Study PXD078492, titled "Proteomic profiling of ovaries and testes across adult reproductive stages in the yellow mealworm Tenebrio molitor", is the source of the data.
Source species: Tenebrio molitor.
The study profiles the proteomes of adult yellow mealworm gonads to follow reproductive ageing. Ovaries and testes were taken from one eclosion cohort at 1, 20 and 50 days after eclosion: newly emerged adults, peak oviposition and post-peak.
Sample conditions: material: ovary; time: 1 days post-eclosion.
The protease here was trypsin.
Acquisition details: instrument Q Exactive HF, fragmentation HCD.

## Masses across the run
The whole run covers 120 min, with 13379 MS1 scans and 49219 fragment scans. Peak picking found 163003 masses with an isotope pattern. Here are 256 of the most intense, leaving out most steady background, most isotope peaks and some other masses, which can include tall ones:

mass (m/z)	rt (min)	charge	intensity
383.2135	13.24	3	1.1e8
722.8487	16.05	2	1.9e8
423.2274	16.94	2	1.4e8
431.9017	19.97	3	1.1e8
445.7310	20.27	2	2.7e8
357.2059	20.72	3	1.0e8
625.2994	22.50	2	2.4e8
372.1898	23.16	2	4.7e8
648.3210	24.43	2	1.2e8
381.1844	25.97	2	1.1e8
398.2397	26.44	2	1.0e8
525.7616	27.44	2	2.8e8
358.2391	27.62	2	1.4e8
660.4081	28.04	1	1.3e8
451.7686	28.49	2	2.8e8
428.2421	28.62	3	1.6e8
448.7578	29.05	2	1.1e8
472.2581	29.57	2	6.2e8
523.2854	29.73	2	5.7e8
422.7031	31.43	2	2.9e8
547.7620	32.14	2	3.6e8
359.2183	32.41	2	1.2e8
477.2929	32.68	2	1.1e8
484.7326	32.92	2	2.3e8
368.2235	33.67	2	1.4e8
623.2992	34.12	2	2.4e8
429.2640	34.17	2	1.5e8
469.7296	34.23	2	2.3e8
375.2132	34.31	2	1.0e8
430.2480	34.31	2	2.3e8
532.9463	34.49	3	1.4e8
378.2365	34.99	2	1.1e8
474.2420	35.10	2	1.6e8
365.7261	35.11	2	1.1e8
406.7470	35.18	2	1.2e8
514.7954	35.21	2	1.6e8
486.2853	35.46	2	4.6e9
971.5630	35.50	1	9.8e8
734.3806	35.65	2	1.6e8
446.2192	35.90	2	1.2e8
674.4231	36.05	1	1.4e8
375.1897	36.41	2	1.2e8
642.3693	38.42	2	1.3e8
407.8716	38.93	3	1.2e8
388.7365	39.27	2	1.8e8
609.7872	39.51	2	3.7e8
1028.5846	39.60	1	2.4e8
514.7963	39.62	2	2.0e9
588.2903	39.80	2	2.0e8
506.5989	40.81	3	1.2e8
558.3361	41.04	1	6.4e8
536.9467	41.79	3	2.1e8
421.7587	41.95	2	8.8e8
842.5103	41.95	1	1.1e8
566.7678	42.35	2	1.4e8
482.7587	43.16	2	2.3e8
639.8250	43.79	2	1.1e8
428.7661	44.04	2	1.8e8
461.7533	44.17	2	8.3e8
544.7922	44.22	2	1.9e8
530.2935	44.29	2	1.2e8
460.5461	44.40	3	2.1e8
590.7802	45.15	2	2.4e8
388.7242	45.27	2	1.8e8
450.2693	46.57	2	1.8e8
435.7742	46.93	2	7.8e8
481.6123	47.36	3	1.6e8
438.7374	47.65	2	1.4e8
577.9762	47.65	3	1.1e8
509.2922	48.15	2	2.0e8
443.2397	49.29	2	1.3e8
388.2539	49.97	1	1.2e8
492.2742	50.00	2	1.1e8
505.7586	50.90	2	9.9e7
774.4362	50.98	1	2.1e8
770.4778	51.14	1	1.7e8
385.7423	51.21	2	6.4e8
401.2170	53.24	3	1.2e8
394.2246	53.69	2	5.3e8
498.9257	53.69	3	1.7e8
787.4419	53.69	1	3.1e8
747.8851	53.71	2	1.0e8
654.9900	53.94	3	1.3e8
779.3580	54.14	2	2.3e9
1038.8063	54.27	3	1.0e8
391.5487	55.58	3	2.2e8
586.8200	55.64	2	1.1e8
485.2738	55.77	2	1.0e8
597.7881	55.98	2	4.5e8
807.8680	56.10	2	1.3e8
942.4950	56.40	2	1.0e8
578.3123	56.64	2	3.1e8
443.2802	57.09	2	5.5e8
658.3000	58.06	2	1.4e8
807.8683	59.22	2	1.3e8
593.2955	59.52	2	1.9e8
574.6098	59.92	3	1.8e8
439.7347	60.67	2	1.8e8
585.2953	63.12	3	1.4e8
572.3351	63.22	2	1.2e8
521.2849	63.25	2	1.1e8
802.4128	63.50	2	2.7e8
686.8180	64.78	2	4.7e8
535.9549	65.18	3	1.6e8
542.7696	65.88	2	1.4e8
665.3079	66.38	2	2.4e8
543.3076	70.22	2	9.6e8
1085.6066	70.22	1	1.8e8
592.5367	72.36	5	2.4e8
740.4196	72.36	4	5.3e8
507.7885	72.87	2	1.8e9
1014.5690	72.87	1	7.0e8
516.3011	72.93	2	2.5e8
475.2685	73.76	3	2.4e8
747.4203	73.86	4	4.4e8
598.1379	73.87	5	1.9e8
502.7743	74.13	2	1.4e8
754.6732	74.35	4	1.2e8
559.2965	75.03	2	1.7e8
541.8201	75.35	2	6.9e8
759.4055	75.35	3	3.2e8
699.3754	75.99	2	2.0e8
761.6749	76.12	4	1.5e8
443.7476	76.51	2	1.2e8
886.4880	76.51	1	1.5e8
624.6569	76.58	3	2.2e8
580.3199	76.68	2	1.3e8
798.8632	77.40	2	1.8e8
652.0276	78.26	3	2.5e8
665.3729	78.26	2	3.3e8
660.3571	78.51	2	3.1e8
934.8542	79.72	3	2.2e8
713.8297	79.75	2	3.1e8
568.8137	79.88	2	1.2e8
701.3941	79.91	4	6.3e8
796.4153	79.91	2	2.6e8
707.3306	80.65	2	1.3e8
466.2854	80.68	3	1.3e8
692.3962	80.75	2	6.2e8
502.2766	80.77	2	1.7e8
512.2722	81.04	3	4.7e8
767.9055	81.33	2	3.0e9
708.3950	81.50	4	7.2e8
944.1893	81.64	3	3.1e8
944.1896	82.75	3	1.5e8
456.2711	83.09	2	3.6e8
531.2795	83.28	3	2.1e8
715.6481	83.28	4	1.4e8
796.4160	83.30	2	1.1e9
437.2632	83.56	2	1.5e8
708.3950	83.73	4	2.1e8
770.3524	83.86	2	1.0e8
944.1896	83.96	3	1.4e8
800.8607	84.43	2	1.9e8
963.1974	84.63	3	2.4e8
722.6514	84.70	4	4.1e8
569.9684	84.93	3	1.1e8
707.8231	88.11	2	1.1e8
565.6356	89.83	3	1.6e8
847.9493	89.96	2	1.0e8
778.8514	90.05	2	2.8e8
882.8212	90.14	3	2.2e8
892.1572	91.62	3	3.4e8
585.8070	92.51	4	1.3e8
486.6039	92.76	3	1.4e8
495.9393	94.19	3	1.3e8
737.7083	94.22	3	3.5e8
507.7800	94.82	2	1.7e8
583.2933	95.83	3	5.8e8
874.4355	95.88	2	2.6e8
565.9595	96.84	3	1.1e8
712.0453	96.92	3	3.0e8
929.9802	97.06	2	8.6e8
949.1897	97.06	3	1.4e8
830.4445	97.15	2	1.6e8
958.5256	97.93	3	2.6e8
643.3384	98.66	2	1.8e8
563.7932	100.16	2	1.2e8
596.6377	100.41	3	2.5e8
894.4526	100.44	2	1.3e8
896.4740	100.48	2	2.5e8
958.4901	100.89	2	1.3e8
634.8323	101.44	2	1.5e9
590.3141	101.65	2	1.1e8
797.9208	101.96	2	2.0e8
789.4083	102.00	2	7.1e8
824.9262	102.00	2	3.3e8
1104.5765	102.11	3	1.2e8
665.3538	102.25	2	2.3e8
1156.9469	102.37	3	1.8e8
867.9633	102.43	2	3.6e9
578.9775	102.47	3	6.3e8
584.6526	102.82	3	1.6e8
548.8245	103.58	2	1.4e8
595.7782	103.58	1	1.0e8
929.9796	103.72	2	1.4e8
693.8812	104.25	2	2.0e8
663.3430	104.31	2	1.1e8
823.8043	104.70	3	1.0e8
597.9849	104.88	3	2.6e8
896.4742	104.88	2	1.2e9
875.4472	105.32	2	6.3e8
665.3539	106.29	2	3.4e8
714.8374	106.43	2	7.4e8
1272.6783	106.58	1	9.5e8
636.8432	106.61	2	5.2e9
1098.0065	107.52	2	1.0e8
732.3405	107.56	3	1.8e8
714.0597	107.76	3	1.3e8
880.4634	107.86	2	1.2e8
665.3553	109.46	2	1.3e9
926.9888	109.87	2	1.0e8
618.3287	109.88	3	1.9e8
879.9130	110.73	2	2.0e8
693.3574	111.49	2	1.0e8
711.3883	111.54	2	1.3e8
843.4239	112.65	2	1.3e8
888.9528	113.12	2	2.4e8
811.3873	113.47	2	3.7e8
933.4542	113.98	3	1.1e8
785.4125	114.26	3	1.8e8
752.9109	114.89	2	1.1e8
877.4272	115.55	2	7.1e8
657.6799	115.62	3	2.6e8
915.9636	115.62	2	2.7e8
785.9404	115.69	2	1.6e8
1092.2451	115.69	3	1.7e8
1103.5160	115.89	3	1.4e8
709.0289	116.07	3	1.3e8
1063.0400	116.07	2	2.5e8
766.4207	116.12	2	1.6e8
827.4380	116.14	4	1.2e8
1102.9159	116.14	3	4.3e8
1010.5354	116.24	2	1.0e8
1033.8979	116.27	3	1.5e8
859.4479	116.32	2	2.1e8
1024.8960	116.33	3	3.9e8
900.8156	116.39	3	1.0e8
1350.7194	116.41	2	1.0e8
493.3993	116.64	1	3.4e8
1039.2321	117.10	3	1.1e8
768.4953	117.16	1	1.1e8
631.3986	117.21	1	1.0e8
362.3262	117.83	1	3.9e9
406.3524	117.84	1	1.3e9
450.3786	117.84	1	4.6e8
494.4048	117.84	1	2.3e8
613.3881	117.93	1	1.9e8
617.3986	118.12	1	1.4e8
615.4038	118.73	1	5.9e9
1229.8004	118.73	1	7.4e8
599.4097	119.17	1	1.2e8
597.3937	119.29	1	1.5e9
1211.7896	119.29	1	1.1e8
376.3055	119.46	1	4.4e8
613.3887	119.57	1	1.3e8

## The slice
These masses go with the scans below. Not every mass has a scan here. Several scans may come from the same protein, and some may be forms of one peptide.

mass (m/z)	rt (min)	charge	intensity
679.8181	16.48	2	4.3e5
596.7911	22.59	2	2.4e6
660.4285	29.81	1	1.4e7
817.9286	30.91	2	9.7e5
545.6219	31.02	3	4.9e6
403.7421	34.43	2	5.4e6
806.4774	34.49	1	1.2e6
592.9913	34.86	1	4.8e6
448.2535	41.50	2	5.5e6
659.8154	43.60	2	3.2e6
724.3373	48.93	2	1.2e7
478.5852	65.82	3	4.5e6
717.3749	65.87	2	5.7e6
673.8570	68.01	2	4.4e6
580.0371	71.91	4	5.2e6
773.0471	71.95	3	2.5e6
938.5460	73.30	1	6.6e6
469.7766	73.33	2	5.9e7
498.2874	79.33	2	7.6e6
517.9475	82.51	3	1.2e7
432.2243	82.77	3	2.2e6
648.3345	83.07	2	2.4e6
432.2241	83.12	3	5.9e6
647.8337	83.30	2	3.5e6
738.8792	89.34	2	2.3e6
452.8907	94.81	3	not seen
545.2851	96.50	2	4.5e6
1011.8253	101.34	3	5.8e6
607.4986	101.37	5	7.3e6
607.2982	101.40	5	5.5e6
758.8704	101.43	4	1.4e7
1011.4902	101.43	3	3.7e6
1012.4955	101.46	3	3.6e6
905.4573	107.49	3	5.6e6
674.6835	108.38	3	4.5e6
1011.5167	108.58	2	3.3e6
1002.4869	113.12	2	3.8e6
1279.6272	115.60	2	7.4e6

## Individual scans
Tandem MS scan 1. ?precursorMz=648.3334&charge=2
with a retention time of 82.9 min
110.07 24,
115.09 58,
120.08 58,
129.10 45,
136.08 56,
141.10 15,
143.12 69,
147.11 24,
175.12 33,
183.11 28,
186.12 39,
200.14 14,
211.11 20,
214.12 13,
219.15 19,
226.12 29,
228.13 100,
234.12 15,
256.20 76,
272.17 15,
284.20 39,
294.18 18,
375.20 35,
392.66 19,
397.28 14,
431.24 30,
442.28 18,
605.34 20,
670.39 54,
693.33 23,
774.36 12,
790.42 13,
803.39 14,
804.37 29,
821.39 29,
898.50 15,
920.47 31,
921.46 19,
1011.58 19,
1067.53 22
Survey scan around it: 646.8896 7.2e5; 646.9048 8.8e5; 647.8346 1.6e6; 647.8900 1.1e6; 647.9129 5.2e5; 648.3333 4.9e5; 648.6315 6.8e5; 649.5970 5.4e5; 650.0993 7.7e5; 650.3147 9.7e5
Sequences that fit:
#1 LNFVQFDHFK with an M+1 precursor (confidence 0.99)
Protein: Uncharacterized protein (GEV33_014425, A0A8J6H507)
Annotated peaks:
110.07: H immonium
120.08: F immonium
129.10: y1-H2O
147.11: y1
200.14: a2
211.11: b2-NH3
228.13: b2
294.18: y2
375.20: b3
431.24: y3
693.33: y5
803.39: y6-H2O
804.37: y6-NH3
821.39: y6
920.47: y7
1067.53: y8

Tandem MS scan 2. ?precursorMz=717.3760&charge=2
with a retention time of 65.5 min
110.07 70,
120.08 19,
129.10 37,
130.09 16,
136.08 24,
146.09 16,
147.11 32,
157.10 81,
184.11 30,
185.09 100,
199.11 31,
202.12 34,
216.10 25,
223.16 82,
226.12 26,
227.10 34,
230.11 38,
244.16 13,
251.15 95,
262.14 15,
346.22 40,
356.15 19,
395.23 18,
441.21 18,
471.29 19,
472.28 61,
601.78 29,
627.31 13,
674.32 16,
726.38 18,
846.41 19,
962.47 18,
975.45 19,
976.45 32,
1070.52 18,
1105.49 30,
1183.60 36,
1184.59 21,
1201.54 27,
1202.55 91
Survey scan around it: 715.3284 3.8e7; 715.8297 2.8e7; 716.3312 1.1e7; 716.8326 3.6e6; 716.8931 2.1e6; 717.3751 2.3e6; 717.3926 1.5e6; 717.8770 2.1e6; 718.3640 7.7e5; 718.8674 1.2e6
Sequences that fit:
#1 HLLGYSYQPLDK (confidence 0.90)
Protein: Uncharacterized protein (GEV33_014425, A0A8J6H507)
Annotated peaks:
110.07: H immonium
129.10: y1-H2O
130.09: y1-NH3
136.08: Y immonium
147.11: y1
223.16: a2
251.15: b2
262.14: y2
346.22: b3-H2O
472.28: y4
962.47: b8
1070.52: y9
1183.60: y10

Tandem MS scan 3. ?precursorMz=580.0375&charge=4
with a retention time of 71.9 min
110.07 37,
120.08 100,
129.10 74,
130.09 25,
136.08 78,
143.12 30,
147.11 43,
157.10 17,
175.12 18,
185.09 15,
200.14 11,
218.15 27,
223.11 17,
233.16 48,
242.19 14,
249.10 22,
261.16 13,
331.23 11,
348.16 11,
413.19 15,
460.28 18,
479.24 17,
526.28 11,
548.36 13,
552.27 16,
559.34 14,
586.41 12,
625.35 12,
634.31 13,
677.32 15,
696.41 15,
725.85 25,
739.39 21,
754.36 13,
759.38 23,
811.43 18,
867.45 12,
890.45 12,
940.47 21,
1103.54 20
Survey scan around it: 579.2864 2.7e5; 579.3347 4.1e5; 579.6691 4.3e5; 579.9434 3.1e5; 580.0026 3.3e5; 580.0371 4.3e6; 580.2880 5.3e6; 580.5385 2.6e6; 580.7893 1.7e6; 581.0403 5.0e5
Sequences that fit:
#1 LFQHVNQPSYYEDHVEIAK (confidence 0.99)
Protein: Uncharacterized protein (GEV33_014425, A0A8J6H507)
Annotated peaks:
110.07: H immonium
120.08: F immonium
129.10: y1-H2O
130.09: y1-NH3
136.08: Y immonium
147.11: y1
157.10: int. PS-CO
185.09: int. PS
200.14: y2-H2O
218.15: y2
233.16: a2
261.16: b2
331.23: y3
413.19: int. FQH
460.28: y4
479.24: int. QHVN
526.28: b4
552.27: y9(2+)
625.35: b5
677.32: y11(2+)
696.41: y6
725.85: y12(2+)
739.39: b6
811.43: y7
867.45: b7
940.47: y8
1103.54: y9

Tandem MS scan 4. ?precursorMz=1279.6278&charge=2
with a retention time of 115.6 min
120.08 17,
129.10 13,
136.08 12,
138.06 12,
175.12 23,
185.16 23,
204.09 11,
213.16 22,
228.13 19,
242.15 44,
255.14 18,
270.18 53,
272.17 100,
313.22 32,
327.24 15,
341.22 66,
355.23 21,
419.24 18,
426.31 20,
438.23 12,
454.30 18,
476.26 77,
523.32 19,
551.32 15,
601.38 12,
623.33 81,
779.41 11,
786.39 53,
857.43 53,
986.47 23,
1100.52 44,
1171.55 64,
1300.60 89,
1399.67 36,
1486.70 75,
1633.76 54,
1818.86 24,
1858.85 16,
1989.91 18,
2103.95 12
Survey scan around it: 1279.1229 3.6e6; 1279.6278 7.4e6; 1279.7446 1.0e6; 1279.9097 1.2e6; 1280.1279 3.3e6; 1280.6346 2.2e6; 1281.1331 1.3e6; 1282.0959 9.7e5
Sequences that fit:
#1 VLGALNGNGQFSVEANEAYFGFPR with an M+1 precursor (confidence 0.99)
Protein: Uncharacterized protein (GEV33_014425, A0A8J6H507)
Annotated peaks:
120.08: F immonium
136.08: Y immonium
175.12: y1
185.16: a2
213.16: b2
228.13: int. LN
242.15: int. LGA
255.14: y2-NH3
270.18: b3
272.17: y2
313.22: a4
341.22: b4
355.23: int. LGAL
419.24: y3
426.31: a5
454.30: b5
476.26: y4
551.32: b6-NH3
623.33: y5
779.41: b9-NH3
786.39: y6
857.43: y7
986.47: y8
1100.52: y9
1171.55: y10
1300.60: y11
1399.67: y12
1486.70: y13
1633.76: y14
1818.86: y16
1989.91: y18
2103.95: y19

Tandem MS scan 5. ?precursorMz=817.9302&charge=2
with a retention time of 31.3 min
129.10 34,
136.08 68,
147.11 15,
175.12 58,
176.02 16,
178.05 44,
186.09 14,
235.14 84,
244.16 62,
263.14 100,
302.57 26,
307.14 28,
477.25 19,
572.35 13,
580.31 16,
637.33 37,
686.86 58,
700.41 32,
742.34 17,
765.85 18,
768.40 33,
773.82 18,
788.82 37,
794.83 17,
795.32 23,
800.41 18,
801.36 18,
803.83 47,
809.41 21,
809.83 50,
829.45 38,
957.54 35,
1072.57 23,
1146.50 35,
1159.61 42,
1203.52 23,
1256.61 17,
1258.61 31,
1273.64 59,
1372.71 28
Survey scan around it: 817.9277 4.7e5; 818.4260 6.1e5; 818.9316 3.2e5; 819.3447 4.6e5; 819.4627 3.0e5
Sequences that fit:
#1 VYVNSDKEQQAVVR (confidence 0.99)
Protein: Uncharacterized protein (GEV33_014425, A0A8J6H507)
Annotated peaks:
136.08: Y immonium
175.12: y1
235.14: a2
263.14: b2
572.35: y5
580.31: y10(2+)
637.33: y11(2+)
686.86: y12(2+)
700.41: y6
768.40: y13(2+)
809.41: precursor-NH3(2+)
829.45: y7
957.54: y8
1072.57: y9
1159.61: y10
1256.61: y11-NH3
1273.64: y11
1372.71: y12

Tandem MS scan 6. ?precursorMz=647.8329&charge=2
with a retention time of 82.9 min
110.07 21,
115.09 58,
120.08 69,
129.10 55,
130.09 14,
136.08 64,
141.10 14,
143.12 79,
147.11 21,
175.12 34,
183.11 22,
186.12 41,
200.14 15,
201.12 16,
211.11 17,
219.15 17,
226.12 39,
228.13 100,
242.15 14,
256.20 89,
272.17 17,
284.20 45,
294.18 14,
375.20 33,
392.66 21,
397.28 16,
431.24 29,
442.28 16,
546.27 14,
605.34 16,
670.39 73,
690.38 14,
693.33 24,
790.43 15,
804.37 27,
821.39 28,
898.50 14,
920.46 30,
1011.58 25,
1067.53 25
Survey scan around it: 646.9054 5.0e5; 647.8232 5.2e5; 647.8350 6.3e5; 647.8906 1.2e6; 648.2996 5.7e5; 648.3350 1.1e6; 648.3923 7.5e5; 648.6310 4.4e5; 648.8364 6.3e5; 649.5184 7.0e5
Sequences that fit:
#1 LNFVQFDHFK (confidence 0.99)
Protein: Uncharacterized protein (GEV33_014425, A0A8J6H507)
Annotated peaks:
110.07: H immonium
120.08: F immonium
129.10: y1-H2O
130.09: y1-NH3
147.11: y1
200.14: a2
211.11: b2-NH3
228.13: b2
294.18: y2
375.20: b3
431.24: y3
546.27: y4
693.33: y5
804.37: y6-NH3
821.39: y6
920.46: y7
1067.53: y8

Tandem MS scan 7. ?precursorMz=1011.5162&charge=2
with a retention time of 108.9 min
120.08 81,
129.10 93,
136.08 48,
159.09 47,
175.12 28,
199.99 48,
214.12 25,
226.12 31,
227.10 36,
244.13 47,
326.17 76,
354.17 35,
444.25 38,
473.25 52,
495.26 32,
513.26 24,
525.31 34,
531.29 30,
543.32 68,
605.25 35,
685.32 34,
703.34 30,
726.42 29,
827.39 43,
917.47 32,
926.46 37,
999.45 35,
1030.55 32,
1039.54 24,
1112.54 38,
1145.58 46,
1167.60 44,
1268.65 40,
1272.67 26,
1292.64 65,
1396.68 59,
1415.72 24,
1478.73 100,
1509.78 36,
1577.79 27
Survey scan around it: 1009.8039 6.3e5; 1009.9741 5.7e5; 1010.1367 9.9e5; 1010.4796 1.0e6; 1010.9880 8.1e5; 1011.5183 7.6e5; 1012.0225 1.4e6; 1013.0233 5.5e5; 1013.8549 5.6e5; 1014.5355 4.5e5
Sequences that fit:
#1 EGINVLGNLIEANPDSPNR (confidence 0.90)
Protein: Uncharacterized protein (GEV33_014425, A0A8J6H507)
Annotated peaks:
175.12: y1
473.25: y4
495.26: b5-H2O
513.26: b5
685.32: y6
999.45: y9
1112.54: y10
1396.68: y13
1509.78: y14
Looks chimeric with: VTDKVWFDITIGDEAVGR (2+), giving b4 444.25, y5 531.29, b5 543.32, y7 703.34, y9 917.47, y10 1030.55, y11 1145.58, y12 1292.64, y13 1478.73, y14 1577.79

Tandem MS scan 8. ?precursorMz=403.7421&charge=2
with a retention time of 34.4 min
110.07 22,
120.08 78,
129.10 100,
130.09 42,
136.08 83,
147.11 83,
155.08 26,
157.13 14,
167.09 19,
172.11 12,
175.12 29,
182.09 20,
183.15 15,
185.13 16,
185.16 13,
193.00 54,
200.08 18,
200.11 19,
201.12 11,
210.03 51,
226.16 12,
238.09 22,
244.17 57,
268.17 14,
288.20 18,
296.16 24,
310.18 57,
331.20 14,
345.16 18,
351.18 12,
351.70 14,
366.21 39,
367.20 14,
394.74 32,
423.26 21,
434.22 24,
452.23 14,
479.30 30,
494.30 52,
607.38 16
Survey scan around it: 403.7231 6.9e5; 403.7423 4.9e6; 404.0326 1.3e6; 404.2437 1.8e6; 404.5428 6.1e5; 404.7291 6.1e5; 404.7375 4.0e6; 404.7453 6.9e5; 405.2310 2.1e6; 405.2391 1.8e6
Sequences that fit:
#1 QAIALYK (confidence 0.99)
Protein: Uncharacterized protein (GEV33_014425, A0A8J6H507)
Annotated peaks:
129.10: y1-H2O
130.09: y1-NH3
136.08: Y immonium
147.11: y1
157.13: int. AI-CO
172.11: a2
182.09: b2-H2O
185.13: int. AI
200.11: b2
296.16: b3-NH3
310.18: y2
331.20: y6-NH3(2+)
366.21: b4-H2O
367.20: b4-NH3
394.74: precursor-H2O(2+)
423.26: y3
479.30: b5-H2O
494.30: y4
607.38: y5

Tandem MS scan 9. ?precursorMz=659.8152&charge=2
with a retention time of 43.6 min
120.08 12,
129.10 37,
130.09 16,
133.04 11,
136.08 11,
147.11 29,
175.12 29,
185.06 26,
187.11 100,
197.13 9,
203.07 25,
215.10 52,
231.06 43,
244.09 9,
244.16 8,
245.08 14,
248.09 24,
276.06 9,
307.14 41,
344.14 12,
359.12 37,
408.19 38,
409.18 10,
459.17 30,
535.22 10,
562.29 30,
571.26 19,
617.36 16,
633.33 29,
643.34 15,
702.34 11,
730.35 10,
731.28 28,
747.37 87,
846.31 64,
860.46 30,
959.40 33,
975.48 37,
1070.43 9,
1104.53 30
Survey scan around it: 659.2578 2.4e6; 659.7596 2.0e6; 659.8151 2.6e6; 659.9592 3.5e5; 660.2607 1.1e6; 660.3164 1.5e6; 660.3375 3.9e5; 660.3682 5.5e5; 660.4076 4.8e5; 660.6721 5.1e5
Sequences that fit:
#1 DVEDINASNSVR (confidence 0.99)
Protein: Uncharacterized protein (GEV33_014425, A0A8J6H507)
Annotated peaks:
175.12: y1
187.11: a2
215.10: b2
245.08: int. ED
344.14: b3
459.17: b4
562.29: y5
633.33: y6
730.35: y7-NH3
747.37: y7
860.46: y8
975.48: y9
1104.53: y10

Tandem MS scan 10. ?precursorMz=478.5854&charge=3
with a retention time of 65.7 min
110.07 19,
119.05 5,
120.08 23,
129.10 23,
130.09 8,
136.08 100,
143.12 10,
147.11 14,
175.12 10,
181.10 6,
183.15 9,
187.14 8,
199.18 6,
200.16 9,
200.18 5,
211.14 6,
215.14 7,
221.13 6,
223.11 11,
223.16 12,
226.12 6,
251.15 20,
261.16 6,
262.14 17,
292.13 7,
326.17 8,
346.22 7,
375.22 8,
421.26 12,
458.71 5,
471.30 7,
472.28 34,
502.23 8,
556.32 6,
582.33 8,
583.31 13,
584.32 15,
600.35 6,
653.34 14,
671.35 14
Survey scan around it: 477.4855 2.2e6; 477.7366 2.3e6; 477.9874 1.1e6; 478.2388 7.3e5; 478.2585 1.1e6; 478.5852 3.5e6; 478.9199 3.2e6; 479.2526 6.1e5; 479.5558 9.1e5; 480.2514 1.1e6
The same neutral mass as scan 2, in a different charge state and at about the same time. The peaks in common include scan 2's b2, y1, y2 and y4.
Sequences that fit:
#1 HLLGYSYQPLDK (confidence 0.99)
Protein: Uncharacterized protein (GEV33_014425, A0A8J6H507)
Annotated peaks:
110.07: H immonium
129.10: y1-H2O
130.09: y1-NH3
136.08: Y immonium
147.11: y1
183.15: int. PL-CO
211.14: int. PL
223.16: a2
226.12: int. QP
251.15: b2
262.14: y2
292.13: int. YQ
326.17: int. PLD
346.22: b3-H2O
375.22: y3
421.26: b4
472.28: y4
556.32: a5
582.33: y5-H2O
583.31: y5-NH3
584.32: b5
653.34: b6-H2O
671.35: b6

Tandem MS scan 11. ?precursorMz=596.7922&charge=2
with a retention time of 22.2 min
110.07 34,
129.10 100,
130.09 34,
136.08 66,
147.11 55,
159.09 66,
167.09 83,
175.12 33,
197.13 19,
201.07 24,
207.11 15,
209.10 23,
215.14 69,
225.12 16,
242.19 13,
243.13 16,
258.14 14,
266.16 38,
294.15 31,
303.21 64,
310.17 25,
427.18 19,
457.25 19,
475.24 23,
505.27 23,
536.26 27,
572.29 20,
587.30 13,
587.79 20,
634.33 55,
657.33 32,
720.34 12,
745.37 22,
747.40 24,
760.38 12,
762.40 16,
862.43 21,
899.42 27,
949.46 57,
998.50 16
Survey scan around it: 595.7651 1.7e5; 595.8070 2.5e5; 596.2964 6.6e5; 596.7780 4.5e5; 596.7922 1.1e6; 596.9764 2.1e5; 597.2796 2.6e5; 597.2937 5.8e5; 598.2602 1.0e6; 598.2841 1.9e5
Sequences that fit:
#1 H(cam)VNQPSYYK (confidence 0.55)
#2 (cam)-HVNQPSYYK (confidence 0.30)
The site of the modification is ambiguous.
Protein: Uncharacterized protein (GEV33_014425, A0A8J6H507)
Annotated peaks (top candidate):
110.07: H immonium
129.10: y1-H2O
130.09: y1-NH3
136.08: Y immonium
147.11: y1
167.09: a1
266.16: a2
294.15: b2
310.17: y2
536.26: b4
587.79: precursor-H2O(2+)
657.33: y5
720.34: b6
899.42: y7
998.50: y8

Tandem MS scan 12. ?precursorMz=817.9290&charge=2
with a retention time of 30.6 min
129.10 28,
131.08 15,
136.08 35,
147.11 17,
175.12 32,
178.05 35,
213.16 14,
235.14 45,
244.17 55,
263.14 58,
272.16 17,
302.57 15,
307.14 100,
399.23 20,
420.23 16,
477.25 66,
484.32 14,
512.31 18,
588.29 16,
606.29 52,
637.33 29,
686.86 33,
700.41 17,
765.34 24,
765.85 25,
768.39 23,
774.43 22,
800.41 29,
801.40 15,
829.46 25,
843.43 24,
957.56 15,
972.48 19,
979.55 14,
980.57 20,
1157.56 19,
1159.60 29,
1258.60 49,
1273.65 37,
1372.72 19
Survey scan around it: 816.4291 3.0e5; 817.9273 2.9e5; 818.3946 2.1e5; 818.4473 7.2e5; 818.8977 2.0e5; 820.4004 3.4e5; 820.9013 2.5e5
The same precursor as scan 5. Shared peaks include scan 5's y7, y8, y10, y11, y11(2+), y12, y12(2+) and y13(2+).
Sequences that fit:
#1 VYVNSDKEQQAVVR (confidence 0.99)
Protein: Uncharacterized protein (GEV33_014425, A0A8J6H507)
Annotated peaks:
136.08: Y immonium
175.12: y1
235.14: a2
263.14: b2
637.33: y11(2+)
686.86: y12(2+)
700.41: y6
768.39: y13(2+)
829.46: y7
957.56: y8
1159.60: y10
1273.65: y11
1372.72: y12

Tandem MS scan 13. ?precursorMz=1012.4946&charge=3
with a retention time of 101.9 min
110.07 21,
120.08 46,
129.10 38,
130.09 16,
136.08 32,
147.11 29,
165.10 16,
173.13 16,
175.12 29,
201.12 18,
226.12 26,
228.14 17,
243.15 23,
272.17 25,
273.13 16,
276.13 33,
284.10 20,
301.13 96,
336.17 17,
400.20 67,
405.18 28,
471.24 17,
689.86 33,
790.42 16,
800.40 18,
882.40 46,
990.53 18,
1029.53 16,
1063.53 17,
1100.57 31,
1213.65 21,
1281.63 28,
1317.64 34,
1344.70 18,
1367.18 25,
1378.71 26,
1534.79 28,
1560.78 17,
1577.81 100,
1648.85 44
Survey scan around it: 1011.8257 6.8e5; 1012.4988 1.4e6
Sequences that fit:
#1 YHVAPSALEHYETSLRDPAFYQFYK with an M+3 precursor (confidence 0.90)
Protein: Uncharacterized protein (GEV33_014425, A0A8J6H507)
Annotated peaks:
110.07: H immonium
120.08: F immonium
129.10: y1-H2O
130.09: y1-NH3
136.08: Y immonium
147.11: y1
273.13: a2
301.13: b2
400.20: b3
471.24: b4
1063.53: y8
1281.63: y21(2+)
1317.64: y10-NH3
1534.79: y12

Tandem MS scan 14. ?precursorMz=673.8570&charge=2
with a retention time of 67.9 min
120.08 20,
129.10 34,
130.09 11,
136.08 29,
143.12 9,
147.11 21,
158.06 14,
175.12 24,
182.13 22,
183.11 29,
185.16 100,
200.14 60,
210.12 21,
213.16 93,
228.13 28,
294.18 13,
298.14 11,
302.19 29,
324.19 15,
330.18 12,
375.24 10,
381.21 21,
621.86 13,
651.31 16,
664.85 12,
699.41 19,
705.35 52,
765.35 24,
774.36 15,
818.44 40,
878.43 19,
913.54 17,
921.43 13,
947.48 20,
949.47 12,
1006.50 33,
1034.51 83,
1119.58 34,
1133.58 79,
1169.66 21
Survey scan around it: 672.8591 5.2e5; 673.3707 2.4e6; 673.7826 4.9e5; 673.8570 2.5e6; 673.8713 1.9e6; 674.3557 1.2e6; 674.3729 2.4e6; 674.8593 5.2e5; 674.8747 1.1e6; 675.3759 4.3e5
Sequences that fit:
#1 QVLGALNGNGEFK (confidence 0.99)
Protein: Uncharacterized protein (GEV33_014425, A0A8J6H507)
Annotated peaks:
120.08: F immonium
129.10: y1-H2O
130.09: y1-NH3
147.11: y1
200.14: a2
210.12: b2-H2O
228.13: b2
294.18: y2
324.19: b3-NH3
381.21: b4-NH3
651.31: y6
664.85: precursor-H2O(2+)
765.35: y7
878.43: y8
949.47: y9
1006.50: y10
1119.58: y11
Looks chimeric with: VIVSEISNESLR (2+), giving y1 175.12, b2 213.16, y3 375.24, y6 705.35, y7 818.44, y8 947.48, y9 1034.51, y10 1133.58

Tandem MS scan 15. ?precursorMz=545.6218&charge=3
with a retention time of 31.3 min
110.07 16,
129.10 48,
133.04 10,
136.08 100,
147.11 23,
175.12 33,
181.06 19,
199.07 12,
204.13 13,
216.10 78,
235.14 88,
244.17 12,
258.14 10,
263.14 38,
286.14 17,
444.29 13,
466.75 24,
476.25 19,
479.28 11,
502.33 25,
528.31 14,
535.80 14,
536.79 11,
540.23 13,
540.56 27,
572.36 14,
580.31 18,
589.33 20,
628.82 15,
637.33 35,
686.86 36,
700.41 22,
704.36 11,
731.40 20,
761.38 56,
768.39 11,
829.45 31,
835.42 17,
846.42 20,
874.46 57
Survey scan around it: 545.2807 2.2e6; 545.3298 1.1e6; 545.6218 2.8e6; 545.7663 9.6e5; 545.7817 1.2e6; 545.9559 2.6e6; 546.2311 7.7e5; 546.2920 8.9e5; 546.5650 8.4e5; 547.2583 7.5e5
The same neutral mass as scan 12, in a different charge state. Shared peaks include that scan's b2, y1, y6, y7, y11(2+), y12(2+) and y13(2+).
Sequences that fit:
#1 VYVNSDKEQQAVVR (confidence 0.99)
Protein: Uncharacterized protein (GEV33_014425, A0A8J6H507)
Annotated peaks:
136.08: Y immonium
175.12: y1
235.14: a2
258.14: int. KE
263.14: b2
444.29: y4
476.25: b4
479.28: y8(2+)
536.79: y9(2+)
572.36: y5
580.31: y10(2+)
628.82: y11-NH3(2+)
637.33: y11(2+)
686.86: y12(2+)
700.41: y6
768.39: y13(2+)
829.45: y7

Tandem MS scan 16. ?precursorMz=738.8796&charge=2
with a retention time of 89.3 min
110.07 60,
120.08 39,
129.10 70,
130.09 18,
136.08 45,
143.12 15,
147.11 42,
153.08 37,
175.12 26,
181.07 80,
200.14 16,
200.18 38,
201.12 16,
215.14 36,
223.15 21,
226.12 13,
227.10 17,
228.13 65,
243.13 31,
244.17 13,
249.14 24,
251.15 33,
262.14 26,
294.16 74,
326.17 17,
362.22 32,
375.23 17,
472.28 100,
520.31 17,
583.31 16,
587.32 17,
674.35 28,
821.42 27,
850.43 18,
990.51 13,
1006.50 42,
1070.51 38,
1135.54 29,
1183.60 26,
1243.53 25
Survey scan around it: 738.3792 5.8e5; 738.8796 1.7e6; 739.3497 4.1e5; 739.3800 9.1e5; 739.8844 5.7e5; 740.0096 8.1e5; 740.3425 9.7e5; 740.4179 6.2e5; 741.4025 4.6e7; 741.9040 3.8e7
Against scan 2, this peptide measures about 43.01 Da heavier. The peaks in common include scan 2's y1, y2, y4, y9 and y10. Shifted by that mass: scan 2's b2 to 294.16.
Sequences that fit:
#1 (carb)-HLLGYSYQPLDK (confidence 0.90)
Protein: Uncharacterized protein (GEV33_014425, A0A8J6H507)
Annotated peaks:
110.07: H immonium
129.10: y1-H2O
130.09: y1-NH3
136.08: Y immonium
147.11: y1
153.08: a1
181.07: b1
226.12: int. QP
262.14: y2
294.16: b2
326.17: int. PLD
472.28: y4
583.31: y5-NH3
850.43: y7
1070.51: y9
1183.60: y10

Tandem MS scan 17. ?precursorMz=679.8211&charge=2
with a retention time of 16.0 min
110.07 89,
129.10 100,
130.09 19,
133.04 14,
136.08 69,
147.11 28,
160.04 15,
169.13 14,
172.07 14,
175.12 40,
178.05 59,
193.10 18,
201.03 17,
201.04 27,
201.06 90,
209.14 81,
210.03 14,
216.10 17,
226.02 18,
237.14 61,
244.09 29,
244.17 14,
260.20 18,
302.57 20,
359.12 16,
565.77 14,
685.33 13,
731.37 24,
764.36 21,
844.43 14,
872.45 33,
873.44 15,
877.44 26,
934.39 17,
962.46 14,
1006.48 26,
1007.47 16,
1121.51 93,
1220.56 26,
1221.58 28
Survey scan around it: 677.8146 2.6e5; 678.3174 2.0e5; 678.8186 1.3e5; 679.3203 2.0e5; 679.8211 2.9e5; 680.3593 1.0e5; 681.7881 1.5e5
Sequences that fit:
#1 HVDEINASTSER with an M+1 precursor (confidence 0.99)
Protein: Uncharacterized protein (GEV33_014425, A0A8J6H507)
Annotated peaks:
110.07: H immonium
175.12: y1
209.14: a2
237.14: b2
764.36: y7
877.44: y8
1006.48: y9
1121.51: y10
1220.56: y11

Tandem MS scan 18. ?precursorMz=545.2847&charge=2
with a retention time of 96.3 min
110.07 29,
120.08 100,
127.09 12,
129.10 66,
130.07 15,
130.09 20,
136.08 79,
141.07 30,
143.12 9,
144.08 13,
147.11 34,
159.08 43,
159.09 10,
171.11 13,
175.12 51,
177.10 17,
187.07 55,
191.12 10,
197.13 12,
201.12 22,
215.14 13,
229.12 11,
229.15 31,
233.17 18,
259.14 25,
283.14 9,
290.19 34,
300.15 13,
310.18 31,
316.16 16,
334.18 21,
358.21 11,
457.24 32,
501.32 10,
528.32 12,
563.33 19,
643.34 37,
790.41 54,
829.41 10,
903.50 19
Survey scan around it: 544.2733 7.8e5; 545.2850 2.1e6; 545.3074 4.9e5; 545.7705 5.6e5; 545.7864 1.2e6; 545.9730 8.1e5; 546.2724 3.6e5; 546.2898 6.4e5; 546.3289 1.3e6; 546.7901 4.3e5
Sequences that fit:
#1 GEIFSVFYK (confidence 0.99)
Protein: Uncharacterized protein (GEV33_014425, A0A8J6H507)
Annotated peaks:
120.08: F immonium
129.10: y1-H2O
130.09: y1-NH3
136.08: Y immonium
147.11: y1
159.08: a2
187.07: b2
300.15: b3
310.18: y2
316.16: int. FSV-H2O
334.18: int. FSV
457.24: y3
643.34: y5
790.41: y6
903.50: y7

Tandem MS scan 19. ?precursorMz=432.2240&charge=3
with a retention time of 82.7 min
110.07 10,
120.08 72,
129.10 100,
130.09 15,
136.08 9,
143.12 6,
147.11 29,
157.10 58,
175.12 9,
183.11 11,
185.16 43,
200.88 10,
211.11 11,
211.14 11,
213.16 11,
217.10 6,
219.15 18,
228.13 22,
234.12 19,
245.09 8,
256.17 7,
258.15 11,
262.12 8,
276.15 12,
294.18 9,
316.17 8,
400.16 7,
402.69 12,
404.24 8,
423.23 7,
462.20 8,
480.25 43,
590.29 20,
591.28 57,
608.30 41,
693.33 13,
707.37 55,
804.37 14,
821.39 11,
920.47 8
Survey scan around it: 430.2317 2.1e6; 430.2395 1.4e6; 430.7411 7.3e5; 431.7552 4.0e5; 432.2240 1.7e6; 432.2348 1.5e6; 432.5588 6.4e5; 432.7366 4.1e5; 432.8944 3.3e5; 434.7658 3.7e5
Same neutral mass as scan 6, in a different charge state and at about the same time. Recurring here: scan 6's b2, y1, y2, y5, y6 and y7.
Sequences that fit:
#1 LNFVQFDHFK (confidence 0.99)
Protein: Uncharacterized protein (GEV33_014425, A0A8J6H507)
Annotated peaks:
110.07: H immonium
120.08: F immonium
129.10: y1-H2O
130.09: y1-NH3
147.11: y1
211.11: b2-NH3
228.13: b2
294.18: y2
400.16: int. FDH
402.69: y6-NH3(2+)
693.33: y5
804.37: y6-NH3
821.39: y6
920.47: y7

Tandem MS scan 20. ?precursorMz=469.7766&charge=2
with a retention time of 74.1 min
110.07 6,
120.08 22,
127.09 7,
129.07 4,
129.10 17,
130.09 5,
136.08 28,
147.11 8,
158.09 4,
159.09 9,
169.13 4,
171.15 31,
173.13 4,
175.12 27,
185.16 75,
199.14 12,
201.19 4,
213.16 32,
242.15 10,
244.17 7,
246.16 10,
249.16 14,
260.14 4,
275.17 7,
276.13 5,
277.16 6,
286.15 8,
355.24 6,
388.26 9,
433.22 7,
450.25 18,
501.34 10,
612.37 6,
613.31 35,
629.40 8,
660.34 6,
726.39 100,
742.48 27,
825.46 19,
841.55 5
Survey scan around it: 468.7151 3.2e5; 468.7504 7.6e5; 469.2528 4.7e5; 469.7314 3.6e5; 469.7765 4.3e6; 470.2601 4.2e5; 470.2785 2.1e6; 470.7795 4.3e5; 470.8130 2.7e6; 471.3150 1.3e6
Sequences that fit:
#1 IVLYFQR (confidence 0.99)
Protein: Uncharacterized protein (GEV33_014425, A0A8J6H507)
Annotated peaks:
120.08: F immonium
136.08: Y immonium
158.09: y1-NH3
175.12: y1
185.16: a2
213.16: b2
249.16: int. LY-CO
276.13: int. FQ
277.16: int. LY
286.15: y2-NH3
433.22: y3-NH3
450.25: y3
613.31: y4
726.39: y5
825.46: y6

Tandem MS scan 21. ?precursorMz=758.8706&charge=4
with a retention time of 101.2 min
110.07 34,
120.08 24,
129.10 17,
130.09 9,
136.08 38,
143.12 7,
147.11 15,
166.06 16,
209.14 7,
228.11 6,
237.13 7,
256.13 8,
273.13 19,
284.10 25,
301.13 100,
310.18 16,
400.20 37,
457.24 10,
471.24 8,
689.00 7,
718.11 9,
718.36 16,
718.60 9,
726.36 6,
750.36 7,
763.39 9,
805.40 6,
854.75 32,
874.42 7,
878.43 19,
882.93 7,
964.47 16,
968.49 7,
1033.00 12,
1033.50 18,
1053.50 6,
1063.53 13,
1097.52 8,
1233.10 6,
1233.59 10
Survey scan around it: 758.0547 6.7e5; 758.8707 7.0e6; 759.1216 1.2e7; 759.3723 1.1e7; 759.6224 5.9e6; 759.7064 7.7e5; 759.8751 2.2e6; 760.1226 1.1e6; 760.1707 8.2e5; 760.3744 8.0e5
Sequences that fit:
#1 YHVAPSALEHYETSLRDPAFYQFYK (confidence 0.99)
Protein: Uncharacterized protein (GEV33_014425, A0A8J6H507)
Annotated peaks:
110.07: H immonium
120.08: F immonium
129.10: y1-H2O
130.09: y1-NH3
136.08: Y immonium
147.11: y1
209.14: int. HV-CO
237.13: int. HV
256.13: int. APS
273.13: a2
301.13: b2
310.18: y2
400.20: b3
457.24: y3
471.24: b4
689.00: y16(3+)
726.36: b7
854.75: y21(3+)
874.42: y14-NH3(2+)
878.43: y22(3+)
882.93: y14(2+)
964.47: y15(2+)
968.49: b9
1033.00: y16(2+)
1033.50: y16(2+) 13C
1063.53: y8
1097.52: y17(2+)
1233.10: y20(2+)

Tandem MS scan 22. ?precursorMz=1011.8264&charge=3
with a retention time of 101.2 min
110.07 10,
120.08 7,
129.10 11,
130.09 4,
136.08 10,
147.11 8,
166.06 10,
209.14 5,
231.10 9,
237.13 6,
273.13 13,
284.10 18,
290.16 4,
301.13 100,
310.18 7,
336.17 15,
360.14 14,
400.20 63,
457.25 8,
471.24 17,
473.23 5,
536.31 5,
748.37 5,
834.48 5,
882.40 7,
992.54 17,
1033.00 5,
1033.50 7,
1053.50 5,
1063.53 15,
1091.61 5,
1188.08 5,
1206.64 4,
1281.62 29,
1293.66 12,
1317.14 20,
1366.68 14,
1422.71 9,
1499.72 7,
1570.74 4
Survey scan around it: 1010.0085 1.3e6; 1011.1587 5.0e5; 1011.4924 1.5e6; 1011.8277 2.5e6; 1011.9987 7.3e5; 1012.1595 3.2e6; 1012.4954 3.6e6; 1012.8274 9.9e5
Sequences that fit:
#1 YHVAPSALEHYETSLRDPAFYQFYK with an M+1 precursor (confidence 0.90)
Protein: Uncharacterized protein (GEV33_014425, A0A8J6H507)
Annotated peaks:
110.07: H immonium
120.08: F immonium
129.10: y1-H2O
130.09: y1-NH3
136.08: Y immonium
147.11: y1
209.14: int. HV-CO
231.10: int. ET
237.13: int. HV
273.13: a2
301.13: b2
310.18: y2
400.20: b3
457.25: y3
471.24: b4
748.37: y5
1033.00: y16(2+)
1033.50: y16(2+) 13C
1063.53: y8
1281.62: y21(2+)
1317.14: y22(2+)
1366.68: y23(2+)

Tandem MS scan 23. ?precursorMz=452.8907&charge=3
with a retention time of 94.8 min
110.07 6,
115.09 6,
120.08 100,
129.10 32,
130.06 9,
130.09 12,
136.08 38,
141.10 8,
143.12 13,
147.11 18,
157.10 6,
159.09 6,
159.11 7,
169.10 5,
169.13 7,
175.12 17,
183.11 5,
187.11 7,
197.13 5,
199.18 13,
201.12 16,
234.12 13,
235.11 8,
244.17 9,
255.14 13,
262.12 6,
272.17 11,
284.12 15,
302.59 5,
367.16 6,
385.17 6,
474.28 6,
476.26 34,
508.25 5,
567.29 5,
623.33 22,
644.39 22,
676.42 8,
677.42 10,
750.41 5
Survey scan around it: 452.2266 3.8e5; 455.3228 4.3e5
Sequences that fit:
#1 VSPADTYFGFPR (confidence 0.90)
Protein: Uncharacterized protein (GEV33_014425, A0A8J6H507)
Annotated peaks:
120.08: F immonium
136.08: Y immonium
159.11: a2
169.10: b2-H2O
175.12: y1
187.11: b2
255.14: y2-NH3
272.17: y2
284.12: int. PAD
385.17: int. PADT
476.26: y4
623.33: y5

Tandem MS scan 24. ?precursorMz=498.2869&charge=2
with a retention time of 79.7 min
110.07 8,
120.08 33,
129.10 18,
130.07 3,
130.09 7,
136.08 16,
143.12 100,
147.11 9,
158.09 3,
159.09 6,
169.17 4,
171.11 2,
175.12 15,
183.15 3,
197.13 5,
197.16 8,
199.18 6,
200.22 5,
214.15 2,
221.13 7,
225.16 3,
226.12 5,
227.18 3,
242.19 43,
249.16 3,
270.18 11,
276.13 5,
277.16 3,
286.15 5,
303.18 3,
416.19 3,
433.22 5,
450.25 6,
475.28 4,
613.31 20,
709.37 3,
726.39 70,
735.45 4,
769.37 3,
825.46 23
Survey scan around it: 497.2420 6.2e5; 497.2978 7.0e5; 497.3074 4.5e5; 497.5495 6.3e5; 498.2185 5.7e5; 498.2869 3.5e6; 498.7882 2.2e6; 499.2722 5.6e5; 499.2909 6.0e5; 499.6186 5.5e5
Compared with scan 20, the neutral mass is about 57.02 Da heavier. Recurring here: scan 20's y1, y3, y4, y5 and y6. Shifted by that mass: scan 20's b2 to 270.18.
Sequences that fit:
#1 (cam)-IVLYFQR (confidence 0.85)
#2 other (confidence 0.15)
Protein: Uncharacterized protein (GEV33_014425, A0A8J6H507)
Annotated peaks:
120.08: F immonium
136.08: Y immonium
143.12: a1
158.09: y1-NH3
171.11: b1
175.12: y1
242.19: a2
249.16: int. LY-CO
270.18: b2
276.13: int. FQ
277.16: int. LY
286.15: y2-NH3
303.18: y2
433.22: y3-NH3
450.25: y3
613.31: y4
709.37: y5-NH3
726.39: y5
825.46: y6

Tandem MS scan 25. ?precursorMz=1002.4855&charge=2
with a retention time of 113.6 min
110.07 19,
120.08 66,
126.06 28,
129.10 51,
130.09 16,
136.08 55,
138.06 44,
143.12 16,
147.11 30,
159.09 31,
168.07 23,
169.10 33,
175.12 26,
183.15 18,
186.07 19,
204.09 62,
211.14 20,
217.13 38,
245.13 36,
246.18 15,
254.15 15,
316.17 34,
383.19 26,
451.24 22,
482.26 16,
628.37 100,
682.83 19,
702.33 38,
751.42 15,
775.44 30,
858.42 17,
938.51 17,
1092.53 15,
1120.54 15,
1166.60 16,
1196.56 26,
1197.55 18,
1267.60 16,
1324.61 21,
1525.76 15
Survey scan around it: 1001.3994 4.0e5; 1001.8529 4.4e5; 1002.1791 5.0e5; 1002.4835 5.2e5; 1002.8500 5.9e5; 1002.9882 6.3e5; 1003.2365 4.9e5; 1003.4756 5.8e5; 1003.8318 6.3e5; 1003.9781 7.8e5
Sequences that fit:
#1 FPAYTEEDLYFPGVEVK (confidence 0.99)
Protein: Uncharacterized protein (GEV33_014425, A0A8J6H507)
Annotated peaks:
120.08: F immonium
129.10: y1-H2O
130.09: y1-NH3
136.08: Y immonium
147.11: y1
169.10: int. PA
217.13: a2
245.13: b2
246.18: y2
254.15: int. PGV
316.17: b3
383.19: int. PGVE
482.26: int. PGVEV
628.37: y6
775.44: y7
1166.60: y10
1525.76: y13

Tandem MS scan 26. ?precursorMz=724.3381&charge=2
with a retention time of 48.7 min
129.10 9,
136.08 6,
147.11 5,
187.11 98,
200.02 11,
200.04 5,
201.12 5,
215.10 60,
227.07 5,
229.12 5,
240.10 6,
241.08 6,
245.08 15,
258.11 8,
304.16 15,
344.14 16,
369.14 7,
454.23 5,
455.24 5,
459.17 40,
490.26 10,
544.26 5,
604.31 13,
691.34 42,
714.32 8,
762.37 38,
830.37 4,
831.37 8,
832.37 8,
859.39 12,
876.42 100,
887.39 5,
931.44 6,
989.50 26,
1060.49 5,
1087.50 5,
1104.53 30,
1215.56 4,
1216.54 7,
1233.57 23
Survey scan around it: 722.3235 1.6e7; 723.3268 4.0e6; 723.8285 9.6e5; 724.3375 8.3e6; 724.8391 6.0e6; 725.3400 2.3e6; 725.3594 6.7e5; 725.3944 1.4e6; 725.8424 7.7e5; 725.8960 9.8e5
Against scan 9, this peptide measures about 129.05 Da heavier. Shared peaks include that scan's b2, b3 and b4. Shifted by that mass: that scan's y1 to 304.16 (y2 here), y5 to 691.34 (y6 here), y6 to 762.37 (y7 here), y7 to 876.42 (y8 here), y8 to 989.50 (y9 here).
Sequences that fit:
#1 DVEDINASNSVRE (confidence 0.99)
Protein: Uncharacterized protein (GEV33_014425, A0A8J6H507)
Annotated peaks:
187.11: a2
201.12: int. VE-CO
215.10: b2
227.07: int. ED-H2O
229.12: int. VE
245.08: int. ED
304.16: y2
344.14: b3
459.17: b4
490.26: y4
544.26: y10-NH3(2+)
604.31: y5
691.34: y6
762.37: y7
859.39: y8-NH3
876.42: y8
989.50: y9
1087.50: y10-NH3
1104.53: y10
1215.56: y11-H2O
1216.54: y11-NH3
1233.57: y11

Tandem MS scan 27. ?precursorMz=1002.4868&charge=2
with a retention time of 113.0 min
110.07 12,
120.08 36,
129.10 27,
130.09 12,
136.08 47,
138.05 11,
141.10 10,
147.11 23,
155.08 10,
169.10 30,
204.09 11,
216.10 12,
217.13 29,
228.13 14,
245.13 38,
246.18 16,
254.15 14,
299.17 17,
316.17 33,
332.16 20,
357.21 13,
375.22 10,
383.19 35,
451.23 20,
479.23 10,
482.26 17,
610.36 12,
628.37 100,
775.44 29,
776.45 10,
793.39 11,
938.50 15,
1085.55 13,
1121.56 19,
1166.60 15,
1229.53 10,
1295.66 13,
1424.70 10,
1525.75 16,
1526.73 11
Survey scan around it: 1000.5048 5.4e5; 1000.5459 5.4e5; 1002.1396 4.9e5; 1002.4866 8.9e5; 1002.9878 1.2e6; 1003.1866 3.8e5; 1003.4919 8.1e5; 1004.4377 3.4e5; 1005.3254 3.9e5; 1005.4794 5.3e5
Same precursor as scan 25. Shared peaks include that scan's b2, b3, y1, y2, y6, y7, y10 and y13.
Sequences that fit:
#1 FPAYTEEDLYFPGVEVK (confidence 0.99)
Protein: Uncharacterized protein (GEV33_014425, A0A8J6H507)
Annotated peaks:
120.08: F immonium
129.10: y1-H2O
130.09: y1-NH3
136.08: Y immonium
141.10: int. PA-CO
147.11: y1
155.08: int. PG
169.10: int. PA
217.13: a2
245.13: b2
246.18: y2
254.15: int. PGV
316.17: b3
332.16: int. PAY
357.21: y3-H2O
375.22: y3
383.19: int. PGVE
451.23: a4
479.23: b4
482.26: int. PGVEV
610.36: y6-H2O
628.37: y6
775.44: y7
938.50: y8
1166.60: y10
1229.53: b10
1295.66: y11
1424.70: y12
1525.75: y13

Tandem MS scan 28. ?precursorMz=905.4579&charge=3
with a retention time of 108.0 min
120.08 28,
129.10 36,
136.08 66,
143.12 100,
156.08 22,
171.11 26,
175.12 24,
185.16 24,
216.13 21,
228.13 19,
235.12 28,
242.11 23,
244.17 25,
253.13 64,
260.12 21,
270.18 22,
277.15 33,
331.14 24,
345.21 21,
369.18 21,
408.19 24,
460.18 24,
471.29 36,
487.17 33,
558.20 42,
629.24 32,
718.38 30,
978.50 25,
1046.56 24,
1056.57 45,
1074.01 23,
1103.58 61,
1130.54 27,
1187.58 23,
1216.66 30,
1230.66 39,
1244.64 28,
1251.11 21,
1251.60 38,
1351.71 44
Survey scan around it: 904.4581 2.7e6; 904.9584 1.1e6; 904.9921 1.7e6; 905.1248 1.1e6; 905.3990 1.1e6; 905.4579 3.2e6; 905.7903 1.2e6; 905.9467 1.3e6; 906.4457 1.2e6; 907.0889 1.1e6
Sequences that fit:
#1 VLGALNGNGQFSVEANEAYFGFPRR with an M+1 precursor (confidence 0.50)
#2 VLGALNGN(deam)GQFSVEANEAYFGFPRR (confidence 0.05)
#3 other (confidence 0.45)
The 1 Da shift has two readings: isotope or deamidation.
Protein: Uncharacterized protein (GEV33_014425, A0A8J6H507), if the peptide is right
Annotated peaks (top candidate):
120.08: F immonium
136.08: Y immonium
175.12: y1
185.16: a2
270.18: b3
1130.54: y20(2+)
1251.11: y23(2+)
1251.60: y23(2+) 13C

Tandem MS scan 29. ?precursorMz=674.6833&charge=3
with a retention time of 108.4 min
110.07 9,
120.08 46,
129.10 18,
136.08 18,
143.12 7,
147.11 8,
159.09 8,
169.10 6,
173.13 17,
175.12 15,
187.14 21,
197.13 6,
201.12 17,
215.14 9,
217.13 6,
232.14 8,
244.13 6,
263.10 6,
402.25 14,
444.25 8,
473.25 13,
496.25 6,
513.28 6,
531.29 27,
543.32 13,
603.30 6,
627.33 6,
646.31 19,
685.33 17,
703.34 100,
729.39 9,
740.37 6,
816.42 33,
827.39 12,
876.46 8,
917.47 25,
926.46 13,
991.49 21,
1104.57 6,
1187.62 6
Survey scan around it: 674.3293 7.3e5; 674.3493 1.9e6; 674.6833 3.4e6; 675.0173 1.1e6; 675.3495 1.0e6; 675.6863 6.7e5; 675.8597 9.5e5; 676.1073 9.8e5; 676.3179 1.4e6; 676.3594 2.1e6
Sequences that fit:
#1 VTDKVWFDITIGDEAVGR with an M+1 precursor (confidence 0.90)
Protein: Peptidyl-prolyl cis-trans isomerase (GEV33_011088, A0A8J6HC67)
Annotated peaks:
120.08: F immonium
159.09: W immonium
173.13: a2
175.12: y1
187.14: int. IT-CO
197.13: int. IT-H2O
201.12: b2
215.14: int. IT
232.14: y2
244.13: int. DK
263.10: int. FD
402.25: y4
444.25: b4
496.25: b8(2+)
513.28: y5-H2O
531.29: y5
543.32: b5
646.31: y6
685.33: y7-H2O
703.34: y7
729.39: b6
816.42: y8
876.46: b7
917.47: y9
991.49: b8
1104.57: b9
1187.62: b10-H2O

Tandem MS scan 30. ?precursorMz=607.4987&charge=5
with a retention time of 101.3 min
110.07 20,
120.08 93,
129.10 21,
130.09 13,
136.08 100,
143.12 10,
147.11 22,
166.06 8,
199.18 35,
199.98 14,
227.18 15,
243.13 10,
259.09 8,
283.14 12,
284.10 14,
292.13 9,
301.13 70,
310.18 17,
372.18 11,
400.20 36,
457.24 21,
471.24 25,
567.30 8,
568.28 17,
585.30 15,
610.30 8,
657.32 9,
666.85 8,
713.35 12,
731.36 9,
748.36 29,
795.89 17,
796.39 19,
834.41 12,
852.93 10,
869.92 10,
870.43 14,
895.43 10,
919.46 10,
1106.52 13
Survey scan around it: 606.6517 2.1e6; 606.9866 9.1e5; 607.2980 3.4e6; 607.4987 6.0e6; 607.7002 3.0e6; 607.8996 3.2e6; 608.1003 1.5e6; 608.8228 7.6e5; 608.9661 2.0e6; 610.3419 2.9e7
Sequences that fit:
#1 YHVAPSALEHYETSLRDPAFYQFYK with an M+1 precursor (confidence 0.90)
Protein: Uncharacterized protein (GEV33_014425, A0A8J6H507)
Annotated peaks:
110.07: H immonium
120.08: F immonium
129.10: y1-H2O
130.09: y1-NH3
136.08: Y immonium
147.11: y1
243.13: int. LE
292.13: int. YQ
301.13: b2
310.18: y2
400.20: b3
457.24: y3
471.24: b4
567.30: y4-H2O
585.30: y4
657.32: b17(3+)
713.35: b19(3+)
748.36: y5
895.43: y6

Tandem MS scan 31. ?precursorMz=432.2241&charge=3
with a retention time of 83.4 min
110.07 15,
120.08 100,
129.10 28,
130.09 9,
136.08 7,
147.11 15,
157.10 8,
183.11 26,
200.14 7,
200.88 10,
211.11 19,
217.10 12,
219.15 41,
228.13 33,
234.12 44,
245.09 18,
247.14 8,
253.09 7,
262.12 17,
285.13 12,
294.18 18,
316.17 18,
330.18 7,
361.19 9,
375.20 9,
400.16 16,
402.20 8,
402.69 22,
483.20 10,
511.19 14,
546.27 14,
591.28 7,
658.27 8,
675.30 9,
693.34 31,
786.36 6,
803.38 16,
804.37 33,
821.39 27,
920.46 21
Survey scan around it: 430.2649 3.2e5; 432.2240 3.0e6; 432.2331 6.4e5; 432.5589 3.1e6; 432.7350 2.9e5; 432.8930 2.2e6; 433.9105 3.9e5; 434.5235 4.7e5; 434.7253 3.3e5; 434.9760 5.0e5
The same precursor as scan 19. The peaks in common include scan 19's b2, y1, y2, y5, y6 and y7.
Sequences that fit:
#1 LNFVQFDHFK (confidence 0.99)
Protein: Uncharacterized protein (GEV33_014425, A0A8J6H507)
Annotated peaks:
110.07: H immonium
120.08: F immonium
129.10: y1-H2O
130.09: y1-NH3
147.11: y1
200.14: a2
211.11: b2-NH3
219.15: int. FV-CO
228.13: b2
234.12: int. NF-CO
247.14: int. FV
253.09: int. DH
262.12: int. NF
285.13: int. HF
294.18: y2
361.19: int. NFV
375.20: b3
400.16: int. FDH
402.20: y6-H2O(2+)
402.69: y6-NH3(2+)
546.27: y4
693.34: y5
803.38: y6-H2O
804.37: y6-NH3
821.39: y6
920.46: y7

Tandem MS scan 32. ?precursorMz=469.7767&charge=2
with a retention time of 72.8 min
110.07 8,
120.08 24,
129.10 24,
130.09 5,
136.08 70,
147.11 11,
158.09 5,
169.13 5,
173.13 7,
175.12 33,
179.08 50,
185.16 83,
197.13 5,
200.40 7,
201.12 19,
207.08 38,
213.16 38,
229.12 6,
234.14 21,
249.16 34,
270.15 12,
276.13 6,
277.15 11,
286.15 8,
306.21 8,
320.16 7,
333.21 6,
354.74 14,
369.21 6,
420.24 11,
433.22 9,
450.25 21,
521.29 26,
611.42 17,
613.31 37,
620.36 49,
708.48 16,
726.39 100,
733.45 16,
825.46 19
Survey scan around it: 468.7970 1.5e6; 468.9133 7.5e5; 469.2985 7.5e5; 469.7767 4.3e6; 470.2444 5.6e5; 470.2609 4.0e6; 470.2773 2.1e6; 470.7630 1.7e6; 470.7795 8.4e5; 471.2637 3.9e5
Same precursor as scan 20. The peaks in common include that scan's b2, y1, y3, y4, y5 and y6.
Sequences that fit:
#1 IVLYFQR (confidence 0.99)
Protein: Uncharacterized protein (GEV33_014425, A0A8J6H507)
Annotated peaks:
120.08: F immonium
136.08: Y immonium
158.09: y1-NH3
175.12: y1
185.16: a2
213.16: b2
249.16: int. LY-CO
276.13: int. FQ
277.15: int. LY
286.15: y2-NH3
433.22: y3-NH3
450.25: y3
613.31: y4
726.39: y5
825.46: y6

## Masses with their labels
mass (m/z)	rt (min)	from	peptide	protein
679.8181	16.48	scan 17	HVDEINASTSER with an M+1 precursor	Uncharacterized protein (A0A8J6H507)
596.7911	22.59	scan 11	H(cam)VNQPSYYK (site uncertain)	Uncharacterized protein (A0A8J6H507)
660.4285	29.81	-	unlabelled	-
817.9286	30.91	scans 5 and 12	VYVNSDKEQQAVVR	Uncharacterized protein (A0A8J6H507)
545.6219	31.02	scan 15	VYVNSDKEQQAVVR	Uncharacterized protein (A0A8J6H507)
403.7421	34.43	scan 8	QAIALYK	Uncharacterized protein (A0A8J6H507)
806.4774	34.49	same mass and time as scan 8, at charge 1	QAIALYK	Uncharacterized protein (A0A8J6H507)
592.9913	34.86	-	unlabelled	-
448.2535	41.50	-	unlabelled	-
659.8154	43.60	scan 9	DVEDINASNSVR	Uncharacterized protein (A0A8J6H507)
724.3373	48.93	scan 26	DVEDINASNSVRE	Uncharacterized protein (A0A8J6H507)
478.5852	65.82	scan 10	HLLGYSYQPLDK	Uncharacterized protein (A0A8J6H507)
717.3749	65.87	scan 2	HLLGYSYQPLDK	Uncharacterized protein (A0A8J6H507)
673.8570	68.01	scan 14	QVLGALNGNGEFK	Uncharacterized protein (A0A8J6H507)
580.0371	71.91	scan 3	LFQHVNQPSYYEDHVEIAK	Uncharacterized protein (A0A8J6H507)
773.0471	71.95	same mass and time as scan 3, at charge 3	LFQHVNQPSYYEDHVEIAK	Uncharacterized protein (A0A8J6H507)
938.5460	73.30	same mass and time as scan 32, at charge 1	IVLYFQR	Uncharacterized protein (A0A8J6H507)
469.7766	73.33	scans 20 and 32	IVLYFQR	Uncharacterized protein (A0A8J6H507)
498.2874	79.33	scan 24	(cam)-IVLYFQR	Uncharacterized protein (A0A8J6H507)
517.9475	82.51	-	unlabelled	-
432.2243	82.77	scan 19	LNFVQFDHFK	Uncharacterized protein (A0A8J6H507)
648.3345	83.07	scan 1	LNFVQFDHFK with an M+1 precursor	Uncharacterized protein (A0A8J6H507)
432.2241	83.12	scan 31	LNFVQFDHFK	Uncharacterized protein (A0A8J6H507)
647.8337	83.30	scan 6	LNFVQFDHFK	Uncharacterized protein (A0A8J6H507)
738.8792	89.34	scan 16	(carb)-HLLGYSYQPLDK	Uncharacterized protein (A0A8J6H507)
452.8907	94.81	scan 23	VSPADTYFGFPR	Uncharacterized protein (A0A8J6H507)
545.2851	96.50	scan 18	GEIFSVFYK	Uncharacterized protein (A0A8J6H507)
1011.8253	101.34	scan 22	YHVAPSALEHYETSLRDPAFYQFYK with an M+1 precursor	Uncharacterized protein (A0A8J6H507)
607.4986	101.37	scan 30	YHVAPSALEHYETSLRDPAFYQFYK with an M+1 precursor	Uncharacterized protein (A0A8J6H507)
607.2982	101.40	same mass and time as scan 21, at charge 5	YHVAPSALEHYETSLRDPAFYQFYK	Uncharacterized protein (A0A8J6H507)
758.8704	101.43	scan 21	YHVAPSALEHYETSLRDPAFYQFYK	Uncharacterized protein (A0A8J6H507)
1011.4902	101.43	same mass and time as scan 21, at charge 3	YHVAPSALEHYETSLRDPAFYQFYK	Uncharacterized protein (A0A8J6H507)
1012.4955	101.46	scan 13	YHVAPSALEHYETSLRDPAFYQFYK with an M+3 precursor	Uncharacterized protein (A0A8J6H507)
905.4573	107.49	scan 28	VLGALNGNGQFSVEANEAYFGFPRR with an M+1 precursor (uncertain)	Uncharacterized protein (A0A8J6H507), if the peptide is right
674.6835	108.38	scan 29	VTDKVWFDITIGDEAVGR with an M+1 precursor	Peptidyl-prolyl cis-trans isomerase (A0A8J6HC67)
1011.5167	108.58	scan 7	EGINVLGNLIEANPDSPNR	Uncharacterized protein (A0A8J6H507)
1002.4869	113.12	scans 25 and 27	FPAYTEEDLYFPGVEVK	Uncharacterized protein (A0A8J6H507)
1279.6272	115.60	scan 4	VLGALNGNGQFSVEANEAYFGFPR with an M+1 precursor	Uncharacterized protein (A0A8J6H507)

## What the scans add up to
- Scans 1, 2, 3, 4, 5, 6, 7, 8, 9, 10, 11, 12, 13, 14, 15, 16, 17, 18, 19, 20, 21, 22, 23, 24, 25, 26, 27, 30, 31 and 32: 17 peptides of Uncharacterized protein (GEV33_014425, A0A8J6H507). These scans cover residues 592-615, 700-712, 768-786, 818-826, 831-837, 1093-1111, 1123-1159, 1161-1167, 1172-1188, 1240-1253, 1274-1283, 1316-1340, 1425-1436 and 1487-1495 of its 2157 residues. Scan 28 may belong here too.